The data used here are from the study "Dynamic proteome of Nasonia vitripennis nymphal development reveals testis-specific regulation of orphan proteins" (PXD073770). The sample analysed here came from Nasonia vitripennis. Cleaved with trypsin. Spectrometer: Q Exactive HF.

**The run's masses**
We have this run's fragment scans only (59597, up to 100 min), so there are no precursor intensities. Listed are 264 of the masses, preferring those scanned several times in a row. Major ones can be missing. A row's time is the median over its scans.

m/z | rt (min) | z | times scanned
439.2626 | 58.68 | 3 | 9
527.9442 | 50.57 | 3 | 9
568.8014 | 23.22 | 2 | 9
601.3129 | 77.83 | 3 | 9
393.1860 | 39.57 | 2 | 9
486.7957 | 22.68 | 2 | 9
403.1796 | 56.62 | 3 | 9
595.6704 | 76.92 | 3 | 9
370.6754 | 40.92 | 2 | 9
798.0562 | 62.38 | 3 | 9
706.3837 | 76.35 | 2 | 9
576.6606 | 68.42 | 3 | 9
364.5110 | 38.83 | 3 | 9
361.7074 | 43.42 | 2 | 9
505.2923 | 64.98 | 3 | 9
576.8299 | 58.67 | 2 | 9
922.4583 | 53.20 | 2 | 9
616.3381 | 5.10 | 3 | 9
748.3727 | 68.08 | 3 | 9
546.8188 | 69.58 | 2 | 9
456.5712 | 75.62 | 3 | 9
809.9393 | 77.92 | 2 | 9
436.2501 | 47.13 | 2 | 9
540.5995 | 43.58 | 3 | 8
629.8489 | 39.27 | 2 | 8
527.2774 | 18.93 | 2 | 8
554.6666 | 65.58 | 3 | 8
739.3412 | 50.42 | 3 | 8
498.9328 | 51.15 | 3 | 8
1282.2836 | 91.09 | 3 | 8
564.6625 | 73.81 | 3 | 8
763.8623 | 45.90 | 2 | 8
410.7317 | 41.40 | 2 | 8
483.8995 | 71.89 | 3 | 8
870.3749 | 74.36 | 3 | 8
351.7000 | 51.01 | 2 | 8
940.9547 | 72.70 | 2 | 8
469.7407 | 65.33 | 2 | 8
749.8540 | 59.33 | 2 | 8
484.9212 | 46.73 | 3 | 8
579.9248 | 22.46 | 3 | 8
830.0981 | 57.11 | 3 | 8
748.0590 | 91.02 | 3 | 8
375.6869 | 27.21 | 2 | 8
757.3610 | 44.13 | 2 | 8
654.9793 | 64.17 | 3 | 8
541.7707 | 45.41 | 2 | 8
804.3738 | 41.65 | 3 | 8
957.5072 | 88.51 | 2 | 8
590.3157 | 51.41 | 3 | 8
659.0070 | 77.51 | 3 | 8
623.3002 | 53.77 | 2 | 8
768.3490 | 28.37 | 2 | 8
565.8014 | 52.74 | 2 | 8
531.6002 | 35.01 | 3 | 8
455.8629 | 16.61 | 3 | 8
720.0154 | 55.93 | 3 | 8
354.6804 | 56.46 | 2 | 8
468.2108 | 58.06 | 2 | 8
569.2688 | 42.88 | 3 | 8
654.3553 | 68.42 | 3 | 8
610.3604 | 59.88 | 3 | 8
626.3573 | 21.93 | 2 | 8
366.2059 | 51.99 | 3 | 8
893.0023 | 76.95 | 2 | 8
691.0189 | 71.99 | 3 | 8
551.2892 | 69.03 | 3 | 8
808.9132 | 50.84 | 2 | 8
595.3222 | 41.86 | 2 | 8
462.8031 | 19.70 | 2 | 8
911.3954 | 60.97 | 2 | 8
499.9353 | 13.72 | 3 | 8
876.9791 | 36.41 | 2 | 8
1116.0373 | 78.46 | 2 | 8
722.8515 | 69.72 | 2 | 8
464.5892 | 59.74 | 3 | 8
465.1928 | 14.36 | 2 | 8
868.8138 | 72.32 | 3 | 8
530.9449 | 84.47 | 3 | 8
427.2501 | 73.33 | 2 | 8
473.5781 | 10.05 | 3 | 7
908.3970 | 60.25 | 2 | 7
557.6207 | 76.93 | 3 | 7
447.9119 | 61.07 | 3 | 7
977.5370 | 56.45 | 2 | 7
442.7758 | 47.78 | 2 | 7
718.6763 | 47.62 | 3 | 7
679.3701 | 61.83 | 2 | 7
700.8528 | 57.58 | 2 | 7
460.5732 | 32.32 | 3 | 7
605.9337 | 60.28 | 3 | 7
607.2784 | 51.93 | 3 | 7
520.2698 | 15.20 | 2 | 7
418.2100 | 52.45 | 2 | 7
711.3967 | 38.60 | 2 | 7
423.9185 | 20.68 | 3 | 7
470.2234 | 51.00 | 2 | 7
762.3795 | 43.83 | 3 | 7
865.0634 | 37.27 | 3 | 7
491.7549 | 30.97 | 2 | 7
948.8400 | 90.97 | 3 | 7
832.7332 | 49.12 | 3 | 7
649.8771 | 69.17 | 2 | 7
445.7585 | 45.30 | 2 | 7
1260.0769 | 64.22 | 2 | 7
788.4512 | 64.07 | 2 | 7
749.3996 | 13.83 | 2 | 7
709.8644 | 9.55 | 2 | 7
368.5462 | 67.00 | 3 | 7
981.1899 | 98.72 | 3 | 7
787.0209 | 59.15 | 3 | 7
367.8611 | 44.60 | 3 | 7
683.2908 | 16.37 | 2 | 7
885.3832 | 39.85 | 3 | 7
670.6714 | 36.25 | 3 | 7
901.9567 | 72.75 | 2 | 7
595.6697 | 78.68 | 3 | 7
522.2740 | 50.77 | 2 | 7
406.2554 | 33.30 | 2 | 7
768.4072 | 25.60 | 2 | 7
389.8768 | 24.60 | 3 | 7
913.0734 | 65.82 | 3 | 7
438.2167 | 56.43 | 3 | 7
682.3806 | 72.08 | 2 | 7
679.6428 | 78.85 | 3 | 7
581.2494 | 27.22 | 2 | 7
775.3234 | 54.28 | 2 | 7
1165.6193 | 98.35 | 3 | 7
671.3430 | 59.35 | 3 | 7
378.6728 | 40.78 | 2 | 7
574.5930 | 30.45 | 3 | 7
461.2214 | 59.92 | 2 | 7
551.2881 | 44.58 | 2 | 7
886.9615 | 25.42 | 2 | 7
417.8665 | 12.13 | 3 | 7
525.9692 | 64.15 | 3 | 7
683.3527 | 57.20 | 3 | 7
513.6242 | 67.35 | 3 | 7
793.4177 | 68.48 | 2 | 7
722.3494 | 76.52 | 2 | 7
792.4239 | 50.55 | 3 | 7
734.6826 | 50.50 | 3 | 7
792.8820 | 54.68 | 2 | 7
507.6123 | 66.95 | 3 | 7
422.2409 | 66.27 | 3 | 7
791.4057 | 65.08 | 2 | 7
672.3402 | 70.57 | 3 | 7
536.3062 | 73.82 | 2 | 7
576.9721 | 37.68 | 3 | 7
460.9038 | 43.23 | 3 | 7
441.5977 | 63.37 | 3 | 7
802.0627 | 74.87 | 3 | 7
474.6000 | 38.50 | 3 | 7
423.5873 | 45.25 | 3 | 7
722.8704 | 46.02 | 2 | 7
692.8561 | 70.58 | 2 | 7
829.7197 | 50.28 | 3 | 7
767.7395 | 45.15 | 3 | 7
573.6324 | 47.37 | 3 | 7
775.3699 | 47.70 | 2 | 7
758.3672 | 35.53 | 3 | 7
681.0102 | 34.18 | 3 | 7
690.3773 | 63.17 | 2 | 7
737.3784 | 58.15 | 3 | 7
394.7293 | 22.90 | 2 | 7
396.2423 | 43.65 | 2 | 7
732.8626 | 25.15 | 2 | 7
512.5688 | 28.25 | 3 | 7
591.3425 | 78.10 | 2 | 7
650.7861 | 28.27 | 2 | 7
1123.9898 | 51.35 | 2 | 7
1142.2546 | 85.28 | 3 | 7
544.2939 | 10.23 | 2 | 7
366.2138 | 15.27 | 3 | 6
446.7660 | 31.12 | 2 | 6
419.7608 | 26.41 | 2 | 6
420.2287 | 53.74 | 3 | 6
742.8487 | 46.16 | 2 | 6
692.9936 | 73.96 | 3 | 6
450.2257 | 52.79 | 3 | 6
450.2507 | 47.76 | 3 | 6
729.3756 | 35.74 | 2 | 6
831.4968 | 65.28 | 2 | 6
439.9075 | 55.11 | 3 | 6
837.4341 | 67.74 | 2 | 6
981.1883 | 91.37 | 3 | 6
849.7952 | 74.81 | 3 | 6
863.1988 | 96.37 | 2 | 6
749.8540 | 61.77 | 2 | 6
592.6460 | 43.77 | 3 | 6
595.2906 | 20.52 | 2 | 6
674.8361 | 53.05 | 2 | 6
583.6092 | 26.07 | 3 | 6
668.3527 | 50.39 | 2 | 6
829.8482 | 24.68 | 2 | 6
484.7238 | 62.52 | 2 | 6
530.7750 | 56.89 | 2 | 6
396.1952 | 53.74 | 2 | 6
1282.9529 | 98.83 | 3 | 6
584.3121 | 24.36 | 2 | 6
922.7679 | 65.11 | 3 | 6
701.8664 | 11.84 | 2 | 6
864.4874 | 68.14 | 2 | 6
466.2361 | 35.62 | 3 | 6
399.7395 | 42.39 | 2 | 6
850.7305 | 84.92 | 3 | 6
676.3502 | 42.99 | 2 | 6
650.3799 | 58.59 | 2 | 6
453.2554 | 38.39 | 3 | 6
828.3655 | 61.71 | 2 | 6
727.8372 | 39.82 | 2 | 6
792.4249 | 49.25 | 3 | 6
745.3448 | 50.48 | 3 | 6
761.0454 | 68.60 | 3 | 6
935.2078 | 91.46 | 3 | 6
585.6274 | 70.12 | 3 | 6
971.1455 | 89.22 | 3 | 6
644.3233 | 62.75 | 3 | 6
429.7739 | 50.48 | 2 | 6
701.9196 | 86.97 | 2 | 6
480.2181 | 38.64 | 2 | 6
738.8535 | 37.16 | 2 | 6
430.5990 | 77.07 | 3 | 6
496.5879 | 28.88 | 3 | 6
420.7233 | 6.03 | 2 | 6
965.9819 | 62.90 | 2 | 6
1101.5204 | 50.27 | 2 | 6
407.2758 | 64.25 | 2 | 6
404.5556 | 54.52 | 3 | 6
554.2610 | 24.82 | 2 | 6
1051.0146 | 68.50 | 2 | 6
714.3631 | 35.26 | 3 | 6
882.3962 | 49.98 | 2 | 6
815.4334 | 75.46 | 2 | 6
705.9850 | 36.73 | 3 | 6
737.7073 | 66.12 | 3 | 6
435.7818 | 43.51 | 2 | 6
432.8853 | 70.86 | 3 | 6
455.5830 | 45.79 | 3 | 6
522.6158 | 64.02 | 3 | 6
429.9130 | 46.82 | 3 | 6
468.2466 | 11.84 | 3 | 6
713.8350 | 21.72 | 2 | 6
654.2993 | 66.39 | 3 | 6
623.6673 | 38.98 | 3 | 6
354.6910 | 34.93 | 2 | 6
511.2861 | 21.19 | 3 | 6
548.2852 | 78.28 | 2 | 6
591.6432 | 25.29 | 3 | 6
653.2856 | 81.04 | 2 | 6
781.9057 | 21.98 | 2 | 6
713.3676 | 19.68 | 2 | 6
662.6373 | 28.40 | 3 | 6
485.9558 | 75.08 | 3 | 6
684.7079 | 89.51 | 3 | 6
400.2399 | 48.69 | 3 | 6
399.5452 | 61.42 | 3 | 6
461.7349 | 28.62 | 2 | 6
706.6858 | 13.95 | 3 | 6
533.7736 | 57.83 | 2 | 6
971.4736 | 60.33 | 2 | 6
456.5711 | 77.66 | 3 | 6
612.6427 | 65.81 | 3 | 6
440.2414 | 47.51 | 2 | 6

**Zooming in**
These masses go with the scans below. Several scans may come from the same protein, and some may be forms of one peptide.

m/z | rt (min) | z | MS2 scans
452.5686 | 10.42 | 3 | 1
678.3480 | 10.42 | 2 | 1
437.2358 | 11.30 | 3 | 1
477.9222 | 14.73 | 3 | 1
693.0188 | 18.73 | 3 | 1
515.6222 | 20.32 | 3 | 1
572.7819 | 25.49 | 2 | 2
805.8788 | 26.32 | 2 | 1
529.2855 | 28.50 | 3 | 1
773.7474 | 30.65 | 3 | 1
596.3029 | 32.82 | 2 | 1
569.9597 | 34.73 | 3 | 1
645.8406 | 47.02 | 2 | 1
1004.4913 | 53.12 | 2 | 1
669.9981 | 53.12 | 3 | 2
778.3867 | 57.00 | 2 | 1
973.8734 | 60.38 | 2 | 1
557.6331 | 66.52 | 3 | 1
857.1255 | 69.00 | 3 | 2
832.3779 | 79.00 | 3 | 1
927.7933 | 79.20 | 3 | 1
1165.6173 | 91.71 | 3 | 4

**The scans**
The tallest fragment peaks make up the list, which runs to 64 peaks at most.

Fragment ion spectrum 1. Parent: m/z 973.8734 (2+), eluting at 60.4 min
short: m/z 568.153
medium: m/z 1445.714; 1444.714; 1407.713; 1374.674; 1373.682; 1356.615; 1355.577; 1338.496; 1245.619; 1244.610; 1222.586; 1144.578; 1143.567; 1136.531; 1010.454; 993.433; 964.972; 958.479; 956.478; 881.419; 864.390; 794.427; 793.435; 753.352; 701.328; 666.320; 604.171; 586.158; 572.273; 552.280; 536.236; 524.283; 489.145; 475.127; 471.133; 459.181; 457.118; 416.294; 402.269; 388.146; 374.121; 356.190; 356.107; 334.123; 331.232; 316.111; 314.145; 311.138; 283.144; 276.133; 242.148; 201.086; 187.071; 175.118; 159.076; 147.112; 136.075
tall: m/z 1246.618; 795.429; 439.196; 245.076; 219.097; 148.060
What each peak is:
ion	m/z
b3	439.196
y1	148.060
y2	219.097
a2	283.144
b4	552.280
b2	311.138
int. DEE-H2O	356.107
immonium Y	136.075
int. DEE	374.121
b5	666.320
b6	753.352
int. DDEE	489.145
int. EDDD	475.127
b7	881.419
y3	334.123
y2-H2O	201.086
int. NSQE	459.181
a4	524.283
b7-NH3	864.390
y3-H2O	316.111
int. QIN	356.190
b8-NH3	993.433
b8	1010.454
b11-NH3	1338.496
Proposed peptides:
#1 YFQINSQEDDDEEDAE (prob. 99%)
From: Large ribosomal subunit protein eL22 (100115956, A0A7M7LL95)

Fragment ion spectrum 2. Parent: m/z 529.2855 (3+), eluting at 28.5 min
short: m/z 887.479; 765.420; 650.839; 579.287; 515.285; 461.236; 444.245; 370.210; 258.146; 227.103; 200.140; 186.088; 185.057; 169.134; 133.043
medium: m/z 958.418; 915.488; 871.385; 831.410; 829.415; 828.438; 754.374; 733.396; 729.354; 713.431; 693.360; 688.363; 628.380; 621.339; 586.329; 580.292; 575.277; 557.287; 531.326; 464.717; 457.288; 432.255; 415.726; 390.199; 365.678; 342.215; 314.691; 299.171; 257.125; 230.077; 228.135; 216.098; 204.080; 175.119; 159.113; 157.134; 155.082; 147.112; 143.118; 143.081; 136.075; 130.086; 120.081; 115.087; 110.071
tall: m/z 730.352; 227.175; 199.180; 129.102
What each peak is:
ion	m/z
y1-H2O	129.102
y5	586.329
y10++	557.287
y1	147.112
immonium F	120.081
y6	733.396
y4	457.288
b2	230.077
b7	754.374
y1-NH3	130.086
y7++	415.726
y11++	621.339
y8	887.479
y8++	444.245
Proposed peptides:
#1 DNLKPEGPFEGRPK isolated at M+2 (prob. 90%)
From: Titin (A0A7M7ITB4)

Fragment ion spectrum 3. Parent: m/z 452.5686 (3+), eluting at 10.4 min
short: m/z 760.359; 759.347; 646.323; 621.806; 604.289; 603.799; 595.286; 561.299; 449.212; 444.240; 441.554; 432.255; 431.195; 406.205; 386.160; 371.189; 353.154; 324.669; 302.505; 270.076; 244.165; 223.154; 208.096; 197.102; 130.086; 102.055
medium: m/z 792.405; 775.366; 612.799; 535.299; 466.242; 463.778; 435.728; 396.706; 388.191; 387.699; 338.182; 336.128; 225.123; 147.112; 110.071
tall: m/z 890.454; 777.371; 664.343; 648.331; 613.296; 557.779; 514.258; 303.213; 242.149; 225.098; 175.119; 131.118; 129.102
What each peak is:
ion	m/z
y9++	557.779
y10-NH3++	613.296
y6	777.371
int. SH	225.098
y7	890.454
y1	175.119
b2	242.149
y8++	514.258
y2	303.213
y5	648.331
b2-NH3	225.123
y10-H2O++	612.799
int. SHI	338.182
immonium H	110.071
b4	466.242
y10++	621.806
int. SH-CO	197.102
y5++	324.669
y3	432.255
b4-NH3	449.212
int. QSH	353.154
y4	561.299
immonium E	102.055
Proposed peptides:
#1 LQSHIESEEKR (prob. 99%)
From: Kinectin (A0A7M7LV56)

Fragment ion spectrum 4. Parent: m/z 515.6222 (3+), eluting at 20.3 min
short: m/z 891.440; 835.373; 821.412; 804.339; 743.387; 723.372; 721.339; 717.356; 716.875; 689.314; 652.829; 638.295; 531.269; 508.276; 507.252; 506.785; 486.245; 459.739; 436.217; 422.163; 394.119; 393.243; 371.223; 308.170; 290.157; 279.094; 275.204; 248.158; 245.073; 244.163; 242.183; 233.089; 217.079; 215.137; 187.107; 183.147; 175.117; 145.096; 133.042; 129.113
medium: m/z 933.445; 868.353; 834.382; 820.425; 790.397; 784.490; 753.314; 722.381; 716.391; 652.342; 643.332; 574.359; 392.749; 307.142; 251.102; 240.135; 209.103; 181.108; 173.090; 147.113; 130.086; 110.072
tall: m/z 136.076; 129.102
What each peak is:
ion	m/z
y1-H2O	129.102
y1	147.113
y1-NH3	130.086
y11-H2O++	643.332
y11++	652.342
y8	933.445
y12++	716.391
y7	834.382
b3	371.223
y9++	531.269
y2	248.158
b2	242.183
Proposed peptides:
#1 LKEIKVEEQEATK (prob. 99%)
From: Kinectin (A0A7M7LV56)

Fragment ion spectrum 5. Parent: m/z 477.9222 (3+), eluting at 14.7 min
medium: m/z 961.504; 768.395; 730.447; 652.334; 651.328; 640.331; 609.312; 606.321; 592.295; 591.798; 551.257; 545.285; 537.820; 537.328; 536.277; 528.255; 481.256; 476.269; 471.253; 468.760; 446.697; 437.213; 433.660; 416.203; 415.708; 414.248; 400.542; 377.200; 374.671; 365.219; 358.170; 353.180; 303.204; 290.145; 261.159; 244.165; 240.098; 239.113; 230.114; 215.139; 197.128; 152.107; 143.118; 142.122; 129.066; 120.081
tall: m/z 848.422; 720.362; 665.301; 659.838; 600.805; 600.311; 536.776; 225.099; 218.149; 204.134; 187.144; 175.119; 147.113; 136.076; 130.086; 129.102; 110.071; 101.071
What each peak is:
ion	m/z
a2	187.144
y10-NH3++	600.805
y6	720.362
y1	175.119
y9-NH3++	536.776
y10-H2O++	600.311
immonium Q	101.071
y7	848.422
y11++	659.838
y8	961.504
y9++	545.285
y8++	481.256
b2	215.139
y9-H2O++	536.277
y5	606.321
y10++	609.312
b2-H2O	197.128
y7-NH3++	416.203
y7-H2O++	415.708
int. TQQ	358.170
b4	471.253
y11-NH3++	651.328
Proposed peptides:
#1 LTQQLQNESSKR (prob. 99%)
From: Kinectin (A0A7M7LV56)

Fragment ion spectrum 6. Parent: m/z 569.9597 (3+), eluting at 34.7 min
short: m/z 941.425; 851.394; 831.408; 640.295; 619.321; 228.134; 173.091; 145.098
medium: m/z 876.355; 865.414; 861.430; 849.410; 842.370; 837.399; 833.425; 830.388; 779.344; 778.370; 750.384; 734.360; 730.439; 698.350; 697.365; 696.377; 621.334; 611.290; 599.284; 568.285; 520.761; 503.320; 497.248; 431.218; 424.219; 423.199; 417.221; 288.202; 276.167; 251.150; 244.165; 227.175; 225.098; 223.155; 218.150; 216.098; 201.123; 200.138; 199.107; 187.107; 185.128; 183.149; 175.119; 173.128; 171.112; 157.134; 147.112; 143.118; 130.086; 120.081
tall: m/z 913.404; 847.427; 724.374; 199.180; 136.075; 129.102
What each peak is:
ion	m/z
y7	847.427
b6	724.374
y1	175.119
b7	861.430
y7++	424.219
immonium F	120.081
y5	621.334
y6	750.384
a6	696.377
b5	611.290
b7++	431.218
b4	497.248
y2	288.202
Proposed peptides:
#1 RPQDNLHPEGEFIR (prob. 99%)
From: Titin (A0A7M7ITB4)

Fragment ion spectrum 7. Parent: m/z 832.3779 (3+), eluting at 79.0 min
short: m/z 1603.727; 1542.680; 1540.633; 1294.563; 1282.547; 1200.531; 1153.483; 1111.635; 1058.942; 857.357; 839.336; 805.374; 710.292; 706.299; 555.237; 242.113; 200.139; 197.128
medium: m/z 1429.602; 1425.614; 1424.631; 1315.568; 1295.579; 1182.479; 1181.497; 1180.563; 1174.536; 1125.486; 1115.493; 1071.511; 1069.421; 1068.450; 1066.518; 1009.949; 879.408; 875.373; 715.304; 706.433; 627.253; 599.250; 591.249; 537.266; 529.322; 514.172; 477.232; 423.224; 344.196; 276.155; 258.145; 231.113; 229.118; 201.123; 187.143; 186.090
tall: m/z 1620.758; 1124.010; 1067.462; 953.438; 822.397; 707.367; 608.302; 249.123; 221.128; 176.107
What each peak is:
ion	m/z
y8	953.438
a2	221.128
y7	822.397
b2	249.123
y14	1620.758
y5	608.302
y18++	1067.462
y19++	1124.010
y6	707.367
b12	1429.602
b2-H2O	231.113
y4	537.266
y20++	1174.536
y3	423.224
int. DC[Carbamidomethyl]TH	514.172
y9	1066.518
y10	1180.563
y2	276.155
y19-NH3++	1115.493
b3-H2O	344.196
y11	1295.579
b7	875.373
int. ID-CO	201.123
b4	477.232
y12	1424.631
b12++	715.304
y15++	879.408
int. ID	229.118
y17++	1009.949
b11	1315.568
y2-H2O	258.145
b13	1542.680
b7-H2O	857.357
int. PV	197.128
b10	1200.531
b12-H2O++	706.299
int. PVEDN	555.237
y7-NH3	805.374
y18-NH3++	1058.942
y14-NH3	1603.727
Proposed peptides:
#1 FTIDC[Carbamidomethyl]THPVEDNIMDVANFEK (prob. 99%)
From: Large ribosomal subunit protein eL22 (100115956, A0A7M7LL95)

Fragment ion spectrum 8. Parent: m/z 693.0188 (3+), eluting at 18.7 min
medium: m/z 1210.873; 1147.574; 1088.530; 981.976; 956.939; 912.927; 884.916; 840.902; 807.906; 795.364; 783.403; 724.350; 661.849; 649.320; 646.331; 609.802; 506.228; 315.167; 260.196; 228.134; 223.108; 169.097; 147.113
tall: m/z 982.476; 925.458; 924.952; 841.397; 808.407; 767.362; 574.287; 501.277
What each peak is:
ion	m/z
y17++ 13C	925.458
y15++ 13C	808.407
y18++ 13C	982.476
y17++	924.952
b2	228.134
y1	147.113
y15++	807.906
y18++	981.976
y7	783.403
y2	260.196
y6	646.331
b3	315.167
b18-NH3++	956.939
Proposed peptides:
#1 INSFTSSAKDNKHGEAELK isolated at M+1 (prob. 90%)
From: Kinectin (A0A7M7LV56)

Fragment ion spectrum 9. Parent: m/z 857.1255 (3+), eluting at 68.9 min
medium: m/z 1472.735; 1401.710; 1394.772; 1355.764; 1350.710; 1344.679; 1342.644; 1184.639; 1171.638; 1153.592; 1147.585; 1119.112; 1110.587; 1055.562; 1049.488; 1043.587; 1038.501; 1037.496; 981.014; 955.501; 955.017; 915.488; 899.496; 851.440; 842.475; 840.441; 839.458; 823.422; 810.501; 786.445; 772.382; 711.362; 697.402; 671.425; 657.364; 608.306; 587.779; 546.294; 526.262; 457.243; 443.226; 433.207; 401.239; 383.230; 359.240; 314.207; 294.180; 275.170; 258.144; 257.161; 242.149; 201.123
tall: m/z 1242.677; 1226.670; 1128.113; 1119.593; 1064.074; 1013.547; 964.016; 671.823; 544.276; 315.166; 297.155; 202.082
What each peak is:
ion	m/z
y19++	1064.074
y17++	964.016
y20-NH3++	1119.593
y20++	1128.113
b3	315.166
y18++	1013.547
b5	544.276
b3-H2O	297.155
y11	1242.677
b2	202.082
int. AQKE	457.243
y8	915.488
y12	1355.764
y16++	899.496
int. SI	201.123
y20-H2O++	1119.112
int. KE	258.144
y10	1171.638
y6	671.425
y19-NH3++	1055.562
prec-NH3+++	851.440
y9	1043.587
int. IQ	242.149
y17-NH3++	955.501
y17-H2O++	955.017
y15++	842.475
y7	786.445
b7	772.382
b4	443.226
y3	359.240
y21++	1184.639
b5-H2O	526.262
int. QK	257.161
Proposed peptides:
#1 NSIQTVENTNLLAQKEDQLAALR (prob. 99%)
From: Kinectin (A0A7M7LV56)
Another precursor seems to contribute: IKAGPVVDILGDEMTR, charge 2, m/z 857.47; its peaks: y9 1049.488, y12 1344.679, y13 1401.710, y14 1472.735

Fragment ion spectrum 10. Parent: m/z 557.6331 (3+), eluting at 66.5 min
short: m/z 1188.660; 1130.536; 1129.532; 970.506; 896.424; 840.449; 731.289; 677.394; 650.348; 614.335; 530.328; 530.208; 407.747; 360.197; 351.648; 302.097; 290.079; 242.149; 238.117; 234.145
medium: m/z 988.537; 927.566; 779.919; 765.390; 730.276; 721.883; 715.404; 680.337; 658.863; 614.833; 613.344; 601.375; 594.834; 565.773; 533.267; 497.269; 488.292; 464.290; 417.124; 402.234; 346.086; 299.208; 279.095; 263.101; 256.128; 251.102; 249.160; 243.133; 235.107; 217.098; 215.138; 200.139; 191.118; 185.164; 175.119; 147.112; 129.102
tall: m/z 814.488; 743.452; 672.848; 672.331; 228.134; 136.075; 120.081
What each peak is: none
Proposed peptides: unidentified

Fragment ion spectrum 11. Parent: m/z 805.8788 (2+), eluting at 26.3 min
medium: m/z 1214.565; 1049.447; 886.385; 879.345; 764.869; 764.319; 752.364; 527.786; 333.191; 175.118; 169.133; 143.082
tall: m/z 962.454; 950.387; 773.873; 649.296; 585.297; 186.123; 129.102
What each peak is:
ion	m/z
y5	649.296
y5-CH4SO	585.297
y8	950.387
prec-CH4SO++	773.873
b2	186.123
b9	962.454
y9	1049.447
y11-CH4SO	1214.565
y8-CH4SO	886.385
y1	175.118
y7	879.345
b3	333.191
y6	764.319
Proposed peptides:
#1 GKFTQVADDPETM[Oxidation]R (prob. 99%)
From: LIM and SH3 domain protein Lasp (A0A7M7LJ95)

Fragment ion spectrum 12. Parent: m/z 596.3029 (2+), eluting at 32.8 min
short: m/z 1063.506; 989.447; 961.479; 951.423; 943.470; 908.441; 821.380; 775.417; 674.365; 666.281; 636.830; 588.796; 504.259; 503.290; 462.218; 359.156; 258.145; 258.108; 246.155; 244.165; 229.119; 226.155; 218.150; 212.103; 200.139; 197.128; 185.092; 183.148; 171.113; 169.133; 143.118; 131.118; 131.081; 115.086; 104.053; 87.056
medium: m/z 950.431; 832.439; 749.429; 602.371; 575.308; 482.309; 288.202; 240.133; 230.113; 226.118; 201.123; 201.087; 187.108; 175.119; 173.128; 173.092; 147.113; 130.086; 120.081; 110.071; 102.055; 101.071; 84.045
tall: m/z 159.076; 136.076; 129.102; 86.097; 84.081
What each peak is:
ion	m/z
y1-H2O	129.102
immonium L/I	86.097
b2	159.076
immonium K-NH3	84.081
y8	832.439
y1	147.113
y2-NH3	201.123
b3	230.113
immonium E	102.055
int. GTV-H2O	240.133
immonium E-H2O	84.045
y1-NH3	130.086
y5	575.308
y9	961.479
int. GAE	258.108
y4	462.218
a2	131.081
b4	359.156
y6	674.365
y2	218.150
y7	775.417
y9-H2O	943.470
b3-H2O	212.103
int. GTV	258.145
y2-H2O	200.139
Proposed peptides:
#1 TGAEGTVLDEAK isolated at M+1 (prob. 90%)
From: Kinesin-like protein (A0A7M7TDY1)

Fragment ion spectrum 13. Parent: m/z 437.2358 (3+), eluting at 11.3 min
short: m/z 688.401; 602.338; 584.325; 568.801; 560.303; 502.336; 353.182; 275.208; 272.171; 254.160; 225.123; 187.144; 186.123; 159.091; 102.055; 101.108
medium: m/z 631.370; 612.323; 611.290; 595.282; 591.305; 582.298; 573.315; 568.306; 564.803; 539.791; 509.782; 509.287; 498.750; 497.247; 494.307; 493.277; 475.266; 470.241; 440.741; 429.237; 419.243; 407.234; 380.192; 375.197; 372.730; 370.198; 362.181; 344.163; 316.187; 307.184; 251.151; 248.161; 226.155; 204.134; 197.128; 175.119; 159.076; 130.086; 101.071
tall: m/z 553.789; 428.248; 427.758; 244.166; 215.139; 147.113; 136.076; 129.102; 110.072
What each peak is:
ion	m/z
y1-H2O	129.102
y1	147.113
b9++	553.789
y1-NH3	130.086
y2	204.134
b10++	582.298
b4	497.247
b7++	440.741
immonium Q	101.071
y7++	407.234
b5	611.290
y2-H2O	186.123
b2	254.160
immonium E	102.055
immonium K	101.108
Proposed peptides:
#1 RPQDNLRPEGK (prob. 99%)
From: Titin (A0A7M7ITB4)

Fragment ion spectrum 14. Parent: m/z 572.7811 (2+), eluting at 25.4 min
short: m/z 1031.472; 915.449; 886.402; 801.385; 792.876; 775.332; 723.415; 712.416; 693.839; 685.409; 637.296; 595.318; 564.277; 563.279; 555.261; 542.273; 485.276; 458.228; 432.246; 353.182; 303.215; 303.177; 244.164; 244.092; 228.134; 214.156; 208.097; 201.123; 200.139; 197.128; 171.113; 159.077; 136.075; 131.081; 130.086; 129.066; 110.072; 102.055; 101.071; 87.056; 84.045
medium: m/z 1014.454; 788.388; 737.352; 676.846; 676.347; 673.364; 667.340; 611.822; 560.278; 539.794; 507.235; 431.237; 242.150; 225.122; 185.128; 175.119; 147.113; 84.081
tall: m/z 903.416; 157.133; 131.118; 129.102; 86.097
What each peak is:
ion	m/z
immonium L/I	86.097
y7	903.416
b2	242.150
y1	175.119
y6	788.388
b2-NH3	225.122
y4	560.278
y5	673.364
y3	431.237
y8-H2O++	507.235
y8-NH3	1014.454
immonium E-H2O	84.045
y2	303.177
immonium Q	101.071
immonium E	102.055
a2	214.156
int. QD	244.092
y8	1031.472
Proposed peptides:
#1 LQDDLEQQR (prob. 99%)
From: Kinectin (A0A7M7LV56)

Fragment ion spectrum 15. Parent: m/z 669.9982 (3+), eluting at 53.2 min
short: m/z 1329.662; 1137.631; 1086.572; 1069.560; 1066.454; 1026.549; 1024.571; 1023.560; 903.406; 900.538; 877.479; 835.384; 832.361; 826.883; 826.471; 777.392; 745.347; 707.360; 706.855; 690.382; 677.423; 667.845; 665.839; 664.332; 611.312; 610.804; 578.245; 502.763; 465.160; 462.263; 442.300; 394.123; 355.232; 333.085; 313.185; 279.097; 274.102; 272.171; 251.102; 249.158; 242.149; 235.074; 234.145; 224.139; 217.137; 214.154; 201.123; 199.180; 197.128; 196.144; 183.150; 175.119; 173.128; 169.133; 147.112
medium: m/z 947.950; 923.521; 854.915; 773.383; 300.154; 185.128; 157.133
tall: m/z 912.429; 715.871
What each peak is:
ion	m/z
y13++	715.871
y16++	912.429
y17++	947.950
y14++	773.383
a2	157.133
y15++	854.915
b3	300.154
b2	185.128
y7	777.392
y9++	502.763
int. LS-CO	173.128
int. YS	251.102
y1	175.119
y13-NH3++	707.360
int. LS	201.123
int. DY	279.097
int. DYD	394.123
int. ADYD	465.160
y11++	610.804
b5	578.245
Proposed peptides:
#1 IADYDPLSEARPSPYSAR (prob. 99%)
From: LIM and SH3 domain protein Lasp (A0A7M7LJ95)

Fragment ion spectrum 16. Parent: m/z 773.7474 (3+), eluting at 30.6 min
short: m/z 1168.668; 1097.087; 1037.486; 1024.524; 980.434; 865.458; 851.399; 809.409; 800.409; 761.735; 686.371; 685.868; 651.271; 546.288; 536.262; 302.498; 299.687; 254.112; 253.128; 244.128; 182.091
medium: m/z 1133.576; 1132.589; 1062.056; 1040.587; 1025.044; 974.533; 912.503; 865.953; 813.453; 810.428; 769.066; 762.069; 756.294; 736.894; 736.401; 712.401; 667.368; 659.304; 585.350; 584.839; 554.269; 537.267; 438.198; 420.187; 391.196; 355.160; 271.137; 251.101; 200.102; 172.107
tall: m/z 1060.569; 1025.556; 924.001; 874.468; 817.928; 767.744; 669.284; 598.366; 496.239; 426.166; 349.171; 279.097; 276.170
What each peak is:
ion	m/z
prec-H2O+++	767.744
y16++	874.468
y15++	817.928
y5	598.366
y20++	1060.569
y17++	924.001
y10	1040.587
y18++	974.533
y7	813.453
b2	200.102
y19++	1025.044
y14++	736.401
a2	172.107
y6	712.401
b7-H2O	667.368
b3	271.137
y16-NH3++	865.953
y11++	584.839
b4-NH3	355.160
int. DK	244.128
y15-NH3++	809.409
b2-H2O	182.091
y13++ 13C	686.371
y13++	685.868
y11	1168.668
b3-H2O	253.128
y5++	299.687
b3-NH3	254.112
y16-H2O++	865.458
Proposed peptides:
#1 QAATTVIYTSDKGAVTNPPTRK (prob. 99%)
From: LIM and SH3 domain protein Lasp (A0A7M7LJ95)

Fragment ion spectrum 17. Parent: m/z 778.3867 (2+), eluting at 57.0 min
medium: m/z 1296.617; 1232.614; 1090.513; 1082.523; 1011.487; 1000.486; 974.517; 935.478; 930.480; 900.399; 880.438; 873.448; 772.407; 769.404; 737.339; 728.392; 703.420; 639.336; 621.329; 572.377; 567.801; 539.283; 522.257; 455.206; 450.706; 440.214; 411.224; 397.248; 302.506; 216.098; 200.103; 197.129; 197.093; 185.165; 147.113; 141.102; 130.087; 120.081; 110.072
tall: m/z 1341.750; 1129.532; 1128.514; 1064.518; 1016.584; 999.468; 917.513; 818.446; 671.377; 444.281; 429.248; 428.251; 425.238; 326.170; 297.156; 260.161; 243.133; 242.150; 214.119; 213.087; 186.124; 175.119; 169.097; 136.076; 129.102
What each peak is:
ion	m/z
b10	1128.514
int. PAQ	297.156
y4	428.251
immonium Y	136.076
int. VEP	326.170
y2-H2O	242.150
b10-CH4SO	1064.518
y2	260.161
y2-NH3	243.133
b9	999.468
b8	900.399
b7	737.339
b4	455.206
immonium H	110.072
y5-H2O	539.283
y6-NH3	639.336
y4-NH3	411.224
b12	1296.617
b9-CH4SO	935.478
b8++	450.706
b12-CH4SO	1232.614
Proposed peptides:
#1 HGM[Oxidation]LPANYVEPAQI (prob. 90%)
From: LIM and SH3 domain protein Lasp (A0A7M7LJ95)
Another precursor seems to contribute: VNPDLVVDMKPSLK, charge 2, m/z 777.93; its peaks: y1 147.113, b2 214.119, y4 444.281, y5 572.377, y6 703.420, y7 818.446, y8 917.513, y9 1016.584, y12 1341.750

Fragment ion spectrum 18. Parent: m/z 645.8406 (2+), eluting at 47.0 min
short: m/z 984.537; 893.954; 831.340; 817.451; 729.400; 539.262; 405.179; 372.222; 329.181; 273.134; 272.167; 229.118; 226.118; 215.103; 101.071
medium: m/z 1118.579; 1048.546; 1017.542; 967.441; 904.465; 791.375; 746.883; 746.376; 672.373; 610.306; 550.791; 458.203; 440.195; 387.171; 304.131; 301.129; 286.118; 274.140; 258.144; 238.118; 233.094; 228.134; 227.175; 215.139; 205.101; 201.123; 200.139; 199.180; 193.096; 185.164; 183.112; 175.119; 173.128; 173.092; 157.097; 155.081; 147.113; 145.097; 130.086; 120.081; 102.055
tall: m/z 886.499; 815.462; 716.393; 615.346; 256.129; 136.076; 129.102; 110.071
What each peak is:
ion	m/z
y8	886.499
y6	716.393
y7	815.462
y5	615.346
b3-H2O	256.129
y9	1017.542
y1	175.119
int. TMA	304.131
int. VT	201.123
int. TM-CO	205.101
int. TM	233.094
b3	274.140
int. VT-CO	173.128
b2	173.092
y10	1118.579
immonium E	102.055
b5-H2O	458.203
b4-H2O	387.171
b2-H2O	155.081
int. VT-H2O	183.112
a2	145.097
y10-H2O++	550.791
int. LT	215.139
y3-NH3	372.222
b4	405.179
Proposed peptides:
#1 ATTMAVTPELTR (prob. 99%)
From: LIM and SH3 domain protein Lasp (A0A7M7LJ95)

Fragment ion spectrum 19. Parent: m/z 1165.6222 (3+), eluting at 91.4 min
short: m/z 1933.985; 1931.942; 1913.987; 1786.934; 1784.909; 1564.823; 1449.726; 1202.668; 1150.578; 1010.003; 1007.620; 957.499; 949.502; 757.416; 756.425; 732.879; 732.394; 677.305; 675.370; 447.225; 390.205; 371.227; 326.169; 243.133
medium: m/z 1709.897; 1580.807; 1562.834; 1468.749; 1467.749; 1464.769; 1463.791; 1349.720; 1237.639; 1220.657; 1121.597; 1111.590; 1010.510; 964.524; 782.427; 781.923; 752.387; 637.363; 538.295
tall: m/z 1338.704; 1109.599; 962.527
What each peak is: none
Proposed peptides: no peptide assigned
Several fragments fit a peptide of similar m/z: SIIGLLQSHATVENVFGFLETQFPIDVSYLR, charge 3, m/z 1165.28; its peaks: b4 371.227, y4 538.295, y5 637.363, y8 962.527, y9 1109.599, y11 1338.704, b14 1463.791, y12 1467.749

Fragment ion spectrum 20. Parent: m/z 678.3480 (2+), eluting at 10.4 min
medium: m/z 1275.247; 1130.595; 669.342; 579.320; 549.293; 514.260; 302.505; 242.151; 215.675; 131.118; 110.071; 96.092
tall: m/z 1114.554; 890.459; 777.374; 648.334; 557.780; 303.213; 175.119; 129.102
The same neutral mass as scan 3, at another charge and at about the same time. Recurring here: that scan's b2, y1, y2, y5, y6, y7, y8++ and y9++.
What each peak is:
ion	m/z
y9	1114.554
y6	777.374
y7	890.459
y9++	557.780
y5	648.334
y1	175.119
y2	303.213
y8++	514.260
prec-H2O++	669.342
b5	579.320
immonium H	110.071
b2	242.151
Proposed peptides:
#1 LQSHIESEEKR (prob. 99%)
From: Kinectin (A0A7M7LV56)

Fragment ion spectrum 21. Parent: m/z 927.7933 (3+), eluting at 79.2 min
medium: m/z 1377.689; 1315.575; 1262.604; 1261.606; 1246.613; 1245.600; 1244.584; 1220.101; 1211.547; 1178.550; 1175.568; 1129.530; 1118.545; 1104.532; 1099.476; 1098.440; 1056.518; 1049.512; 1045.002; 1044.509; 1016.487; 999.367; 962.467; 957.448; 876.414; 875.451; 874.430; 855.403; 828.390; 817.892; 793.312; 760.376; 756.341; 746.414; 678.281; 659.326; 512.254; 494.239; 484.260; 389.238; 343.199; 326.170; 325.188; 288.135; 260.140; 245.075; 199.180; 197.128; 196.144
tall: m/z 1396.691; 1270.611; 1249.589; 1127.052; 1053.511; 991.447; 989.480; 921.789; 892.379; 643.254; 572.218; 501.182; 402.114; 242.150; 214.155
What each peak is:
ion	m/z
a2	214.155
y21++	1127.052
y23++	1270.611
y12	1249.589
y19++	989.480
prec-H2O+++	921.789
b2	242.150
y20++	1053.511
y20-NH3++	1045.002
y10	1049.512
y22++	1220.101
y11	1178.550
y13	1377.689
b4-NH3	512.254
b3-H2O	325.188
b3	343.199
y9	962.467
int. TW	288.135
y21-NH3++	1118.545
y17++	874.430
y20-H2O++	1044.509
b3-NH3	326.170
y8	875.451
y7	746.414
y3	389.238
int. TW-CO	260.140
b8-H2O	1016.487
b10-NH3	1245.600
y16++	817.892
b10	1262.604
y23-H2O++	1261.606
b5-NH3	659.326
b10-H2O	1244.584
y15++	760.376
Proposed peptides:
#1 QITWFQTELDAAKAESSETNAALEK (prob. 99%)
From: Kinectin (A0A7M7LV56)

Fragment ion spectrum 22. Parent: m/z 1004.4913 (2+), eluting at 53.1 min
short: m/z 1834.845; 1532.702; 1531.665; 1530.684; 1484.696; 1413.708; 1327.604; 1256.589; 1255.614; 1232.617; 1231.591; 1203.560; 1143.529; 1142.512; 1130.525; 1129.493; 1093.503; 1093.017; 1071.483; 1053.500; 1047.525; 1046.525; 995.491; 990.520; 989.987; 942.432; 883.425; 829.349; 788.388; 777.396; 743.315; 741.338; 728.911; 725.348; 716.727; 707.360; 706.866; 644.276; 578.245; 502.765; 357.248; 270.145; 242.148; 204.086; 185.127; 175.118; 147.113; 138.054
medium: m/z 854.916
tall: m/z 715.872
Same neutral mass as scan 15, at another charge and at about the same time. Shared peaks include scan 15's b2, b5, y1, y9++, y13++ and y15++.
What each peak is:
ion	m/z
y13++	715.872
y15++	854.916
y1	175.118
prec-H2O++	995.491
y13-NH3	1413.708
y9++	502.765
y13-NH3++	707.360
b5	578.245
b11	1231.591
y13-H2O++	706.866
b2	185.127
b7	788.388
Proposed peptides:
#1 IADYDPLSEARPSPYSAR (prob. 90%)
From: LIM and SH3 domain protein Lasp (A0A7M7LJ95)

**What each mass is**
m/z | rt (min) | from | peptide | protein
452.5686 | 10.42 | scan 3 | LQSHIESEEKR | Kinectin (A0A7M7LV56)
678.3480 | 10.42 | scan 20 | LQSHIESEEKR | Kinectin (A0A7M7LV56)
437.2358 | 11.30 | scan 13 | RPQDNLRPEGK | Titin (A0A7M7ITB4)
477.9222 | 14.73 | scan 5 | LTQQLQNESSKR | Kinectin (A0A7M7LV56)
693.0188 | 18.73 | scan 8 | INSFTSSAKDNKHGEAELK isolated at M+1 | Kinectin (A0A7M7LV56)
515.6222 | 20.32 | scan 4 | LKEIKVEEQEATK | Kinectin (A0A7M7LV56)
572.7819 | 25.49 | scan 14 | LQDDLEQQR | Kinectin (A0A7M7LV56)
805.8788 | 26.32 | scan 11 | GKFTQVADDPETM[Oxidation]R | LIM and SH3 domain protein Lasp (A0A7M7LJ95)
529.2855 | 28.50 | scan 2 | DNLKPEGPFEGRPK isolated at M+2 | Titin (A0A7M7ITB4)
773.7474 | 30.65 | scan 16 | QAATTVIYTSDKGAVTNPPTRK | LIM and SH3 domain protein Lasp (A0A7M7LJ95)
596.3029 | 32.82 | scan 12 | TGAEGTVLDEAK isolated at M+1 | Kinesin-like protein (A0A7M7TDY1)
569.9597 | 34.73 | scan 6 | RPQDNLHPEGEFIR | Titin (A0A7M7ITB4)
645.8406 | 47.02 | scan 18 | ATTMAVTPELTR | LIM and SH3 domain protein Lasp (A0A7M7LJ95)
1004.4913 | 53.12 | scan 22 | IADYDPLSEARPSPYSAR | LIM and SH3 domain protein Lasp (A0A7M7LJ95)
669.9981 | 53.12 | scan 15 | IADYDPLSEARPSPYSAR | LIM and SH3 domain protein Lasp (A0A7M7LJ95)
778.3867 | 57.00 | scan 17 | HGM[Oxidation]LPANYVEPAQI | LIM and SH3 domain protein Lasp (A0A7M7LJ95)
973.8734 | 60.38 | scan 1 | YFQINSQEDDDEEDAE | Large ribosomal subunit protein eL22 (A0A7M7LL95)
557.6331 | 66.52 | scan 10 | unknown | -
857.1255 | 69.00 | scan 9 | NSIQTVENTNLLAQKEDQLAALR | Kinectin (A0A7M7LV56)
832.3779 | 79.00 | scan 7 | FTIDC[Carbamidomethyl]THPVEDNIMDVANFEK | Large ribosomal subunit protein eL22 (A0A7M7LL95)
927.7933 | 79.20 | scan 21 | QITWFQTELDAAKAESSETNAALEK | Kinectin (A0A7M7LV56)
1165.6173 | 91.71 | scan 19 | unknown | -

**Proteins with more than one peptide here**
- Scans 1 and 7: 2 peptides of Large ribosomal subunit protein eL22 (100115956, A0A7M7LL95). These scans cover residues 34-54 and 126-141 of its 141 residues.
- Scans 2, 6 and 13: 3 peptides of Titin (A0A7M7ITB4). These scans cover residues 1606-1619, 1876-1886 and 4185-4198 of its 4743 residues.
- Scans 3, 4, 5, 8, 9, 14, 20 and 21: 7 peptides of Kinectin (A0A7M7LV56). These scans cover residues 566-590, 709-727, 789-811, 845-853, 890-902, 978-988 and 1069-1080 of its 1233 residues.
- Scans 11, 15, 16, 17, 18 and 22: 5 peptides of LIM and SH3 domain protein Lasp (A0A7M7LJ95). These scans cover residues 62-73, 95-108, 197-236 and 321-334 of its 334 residues.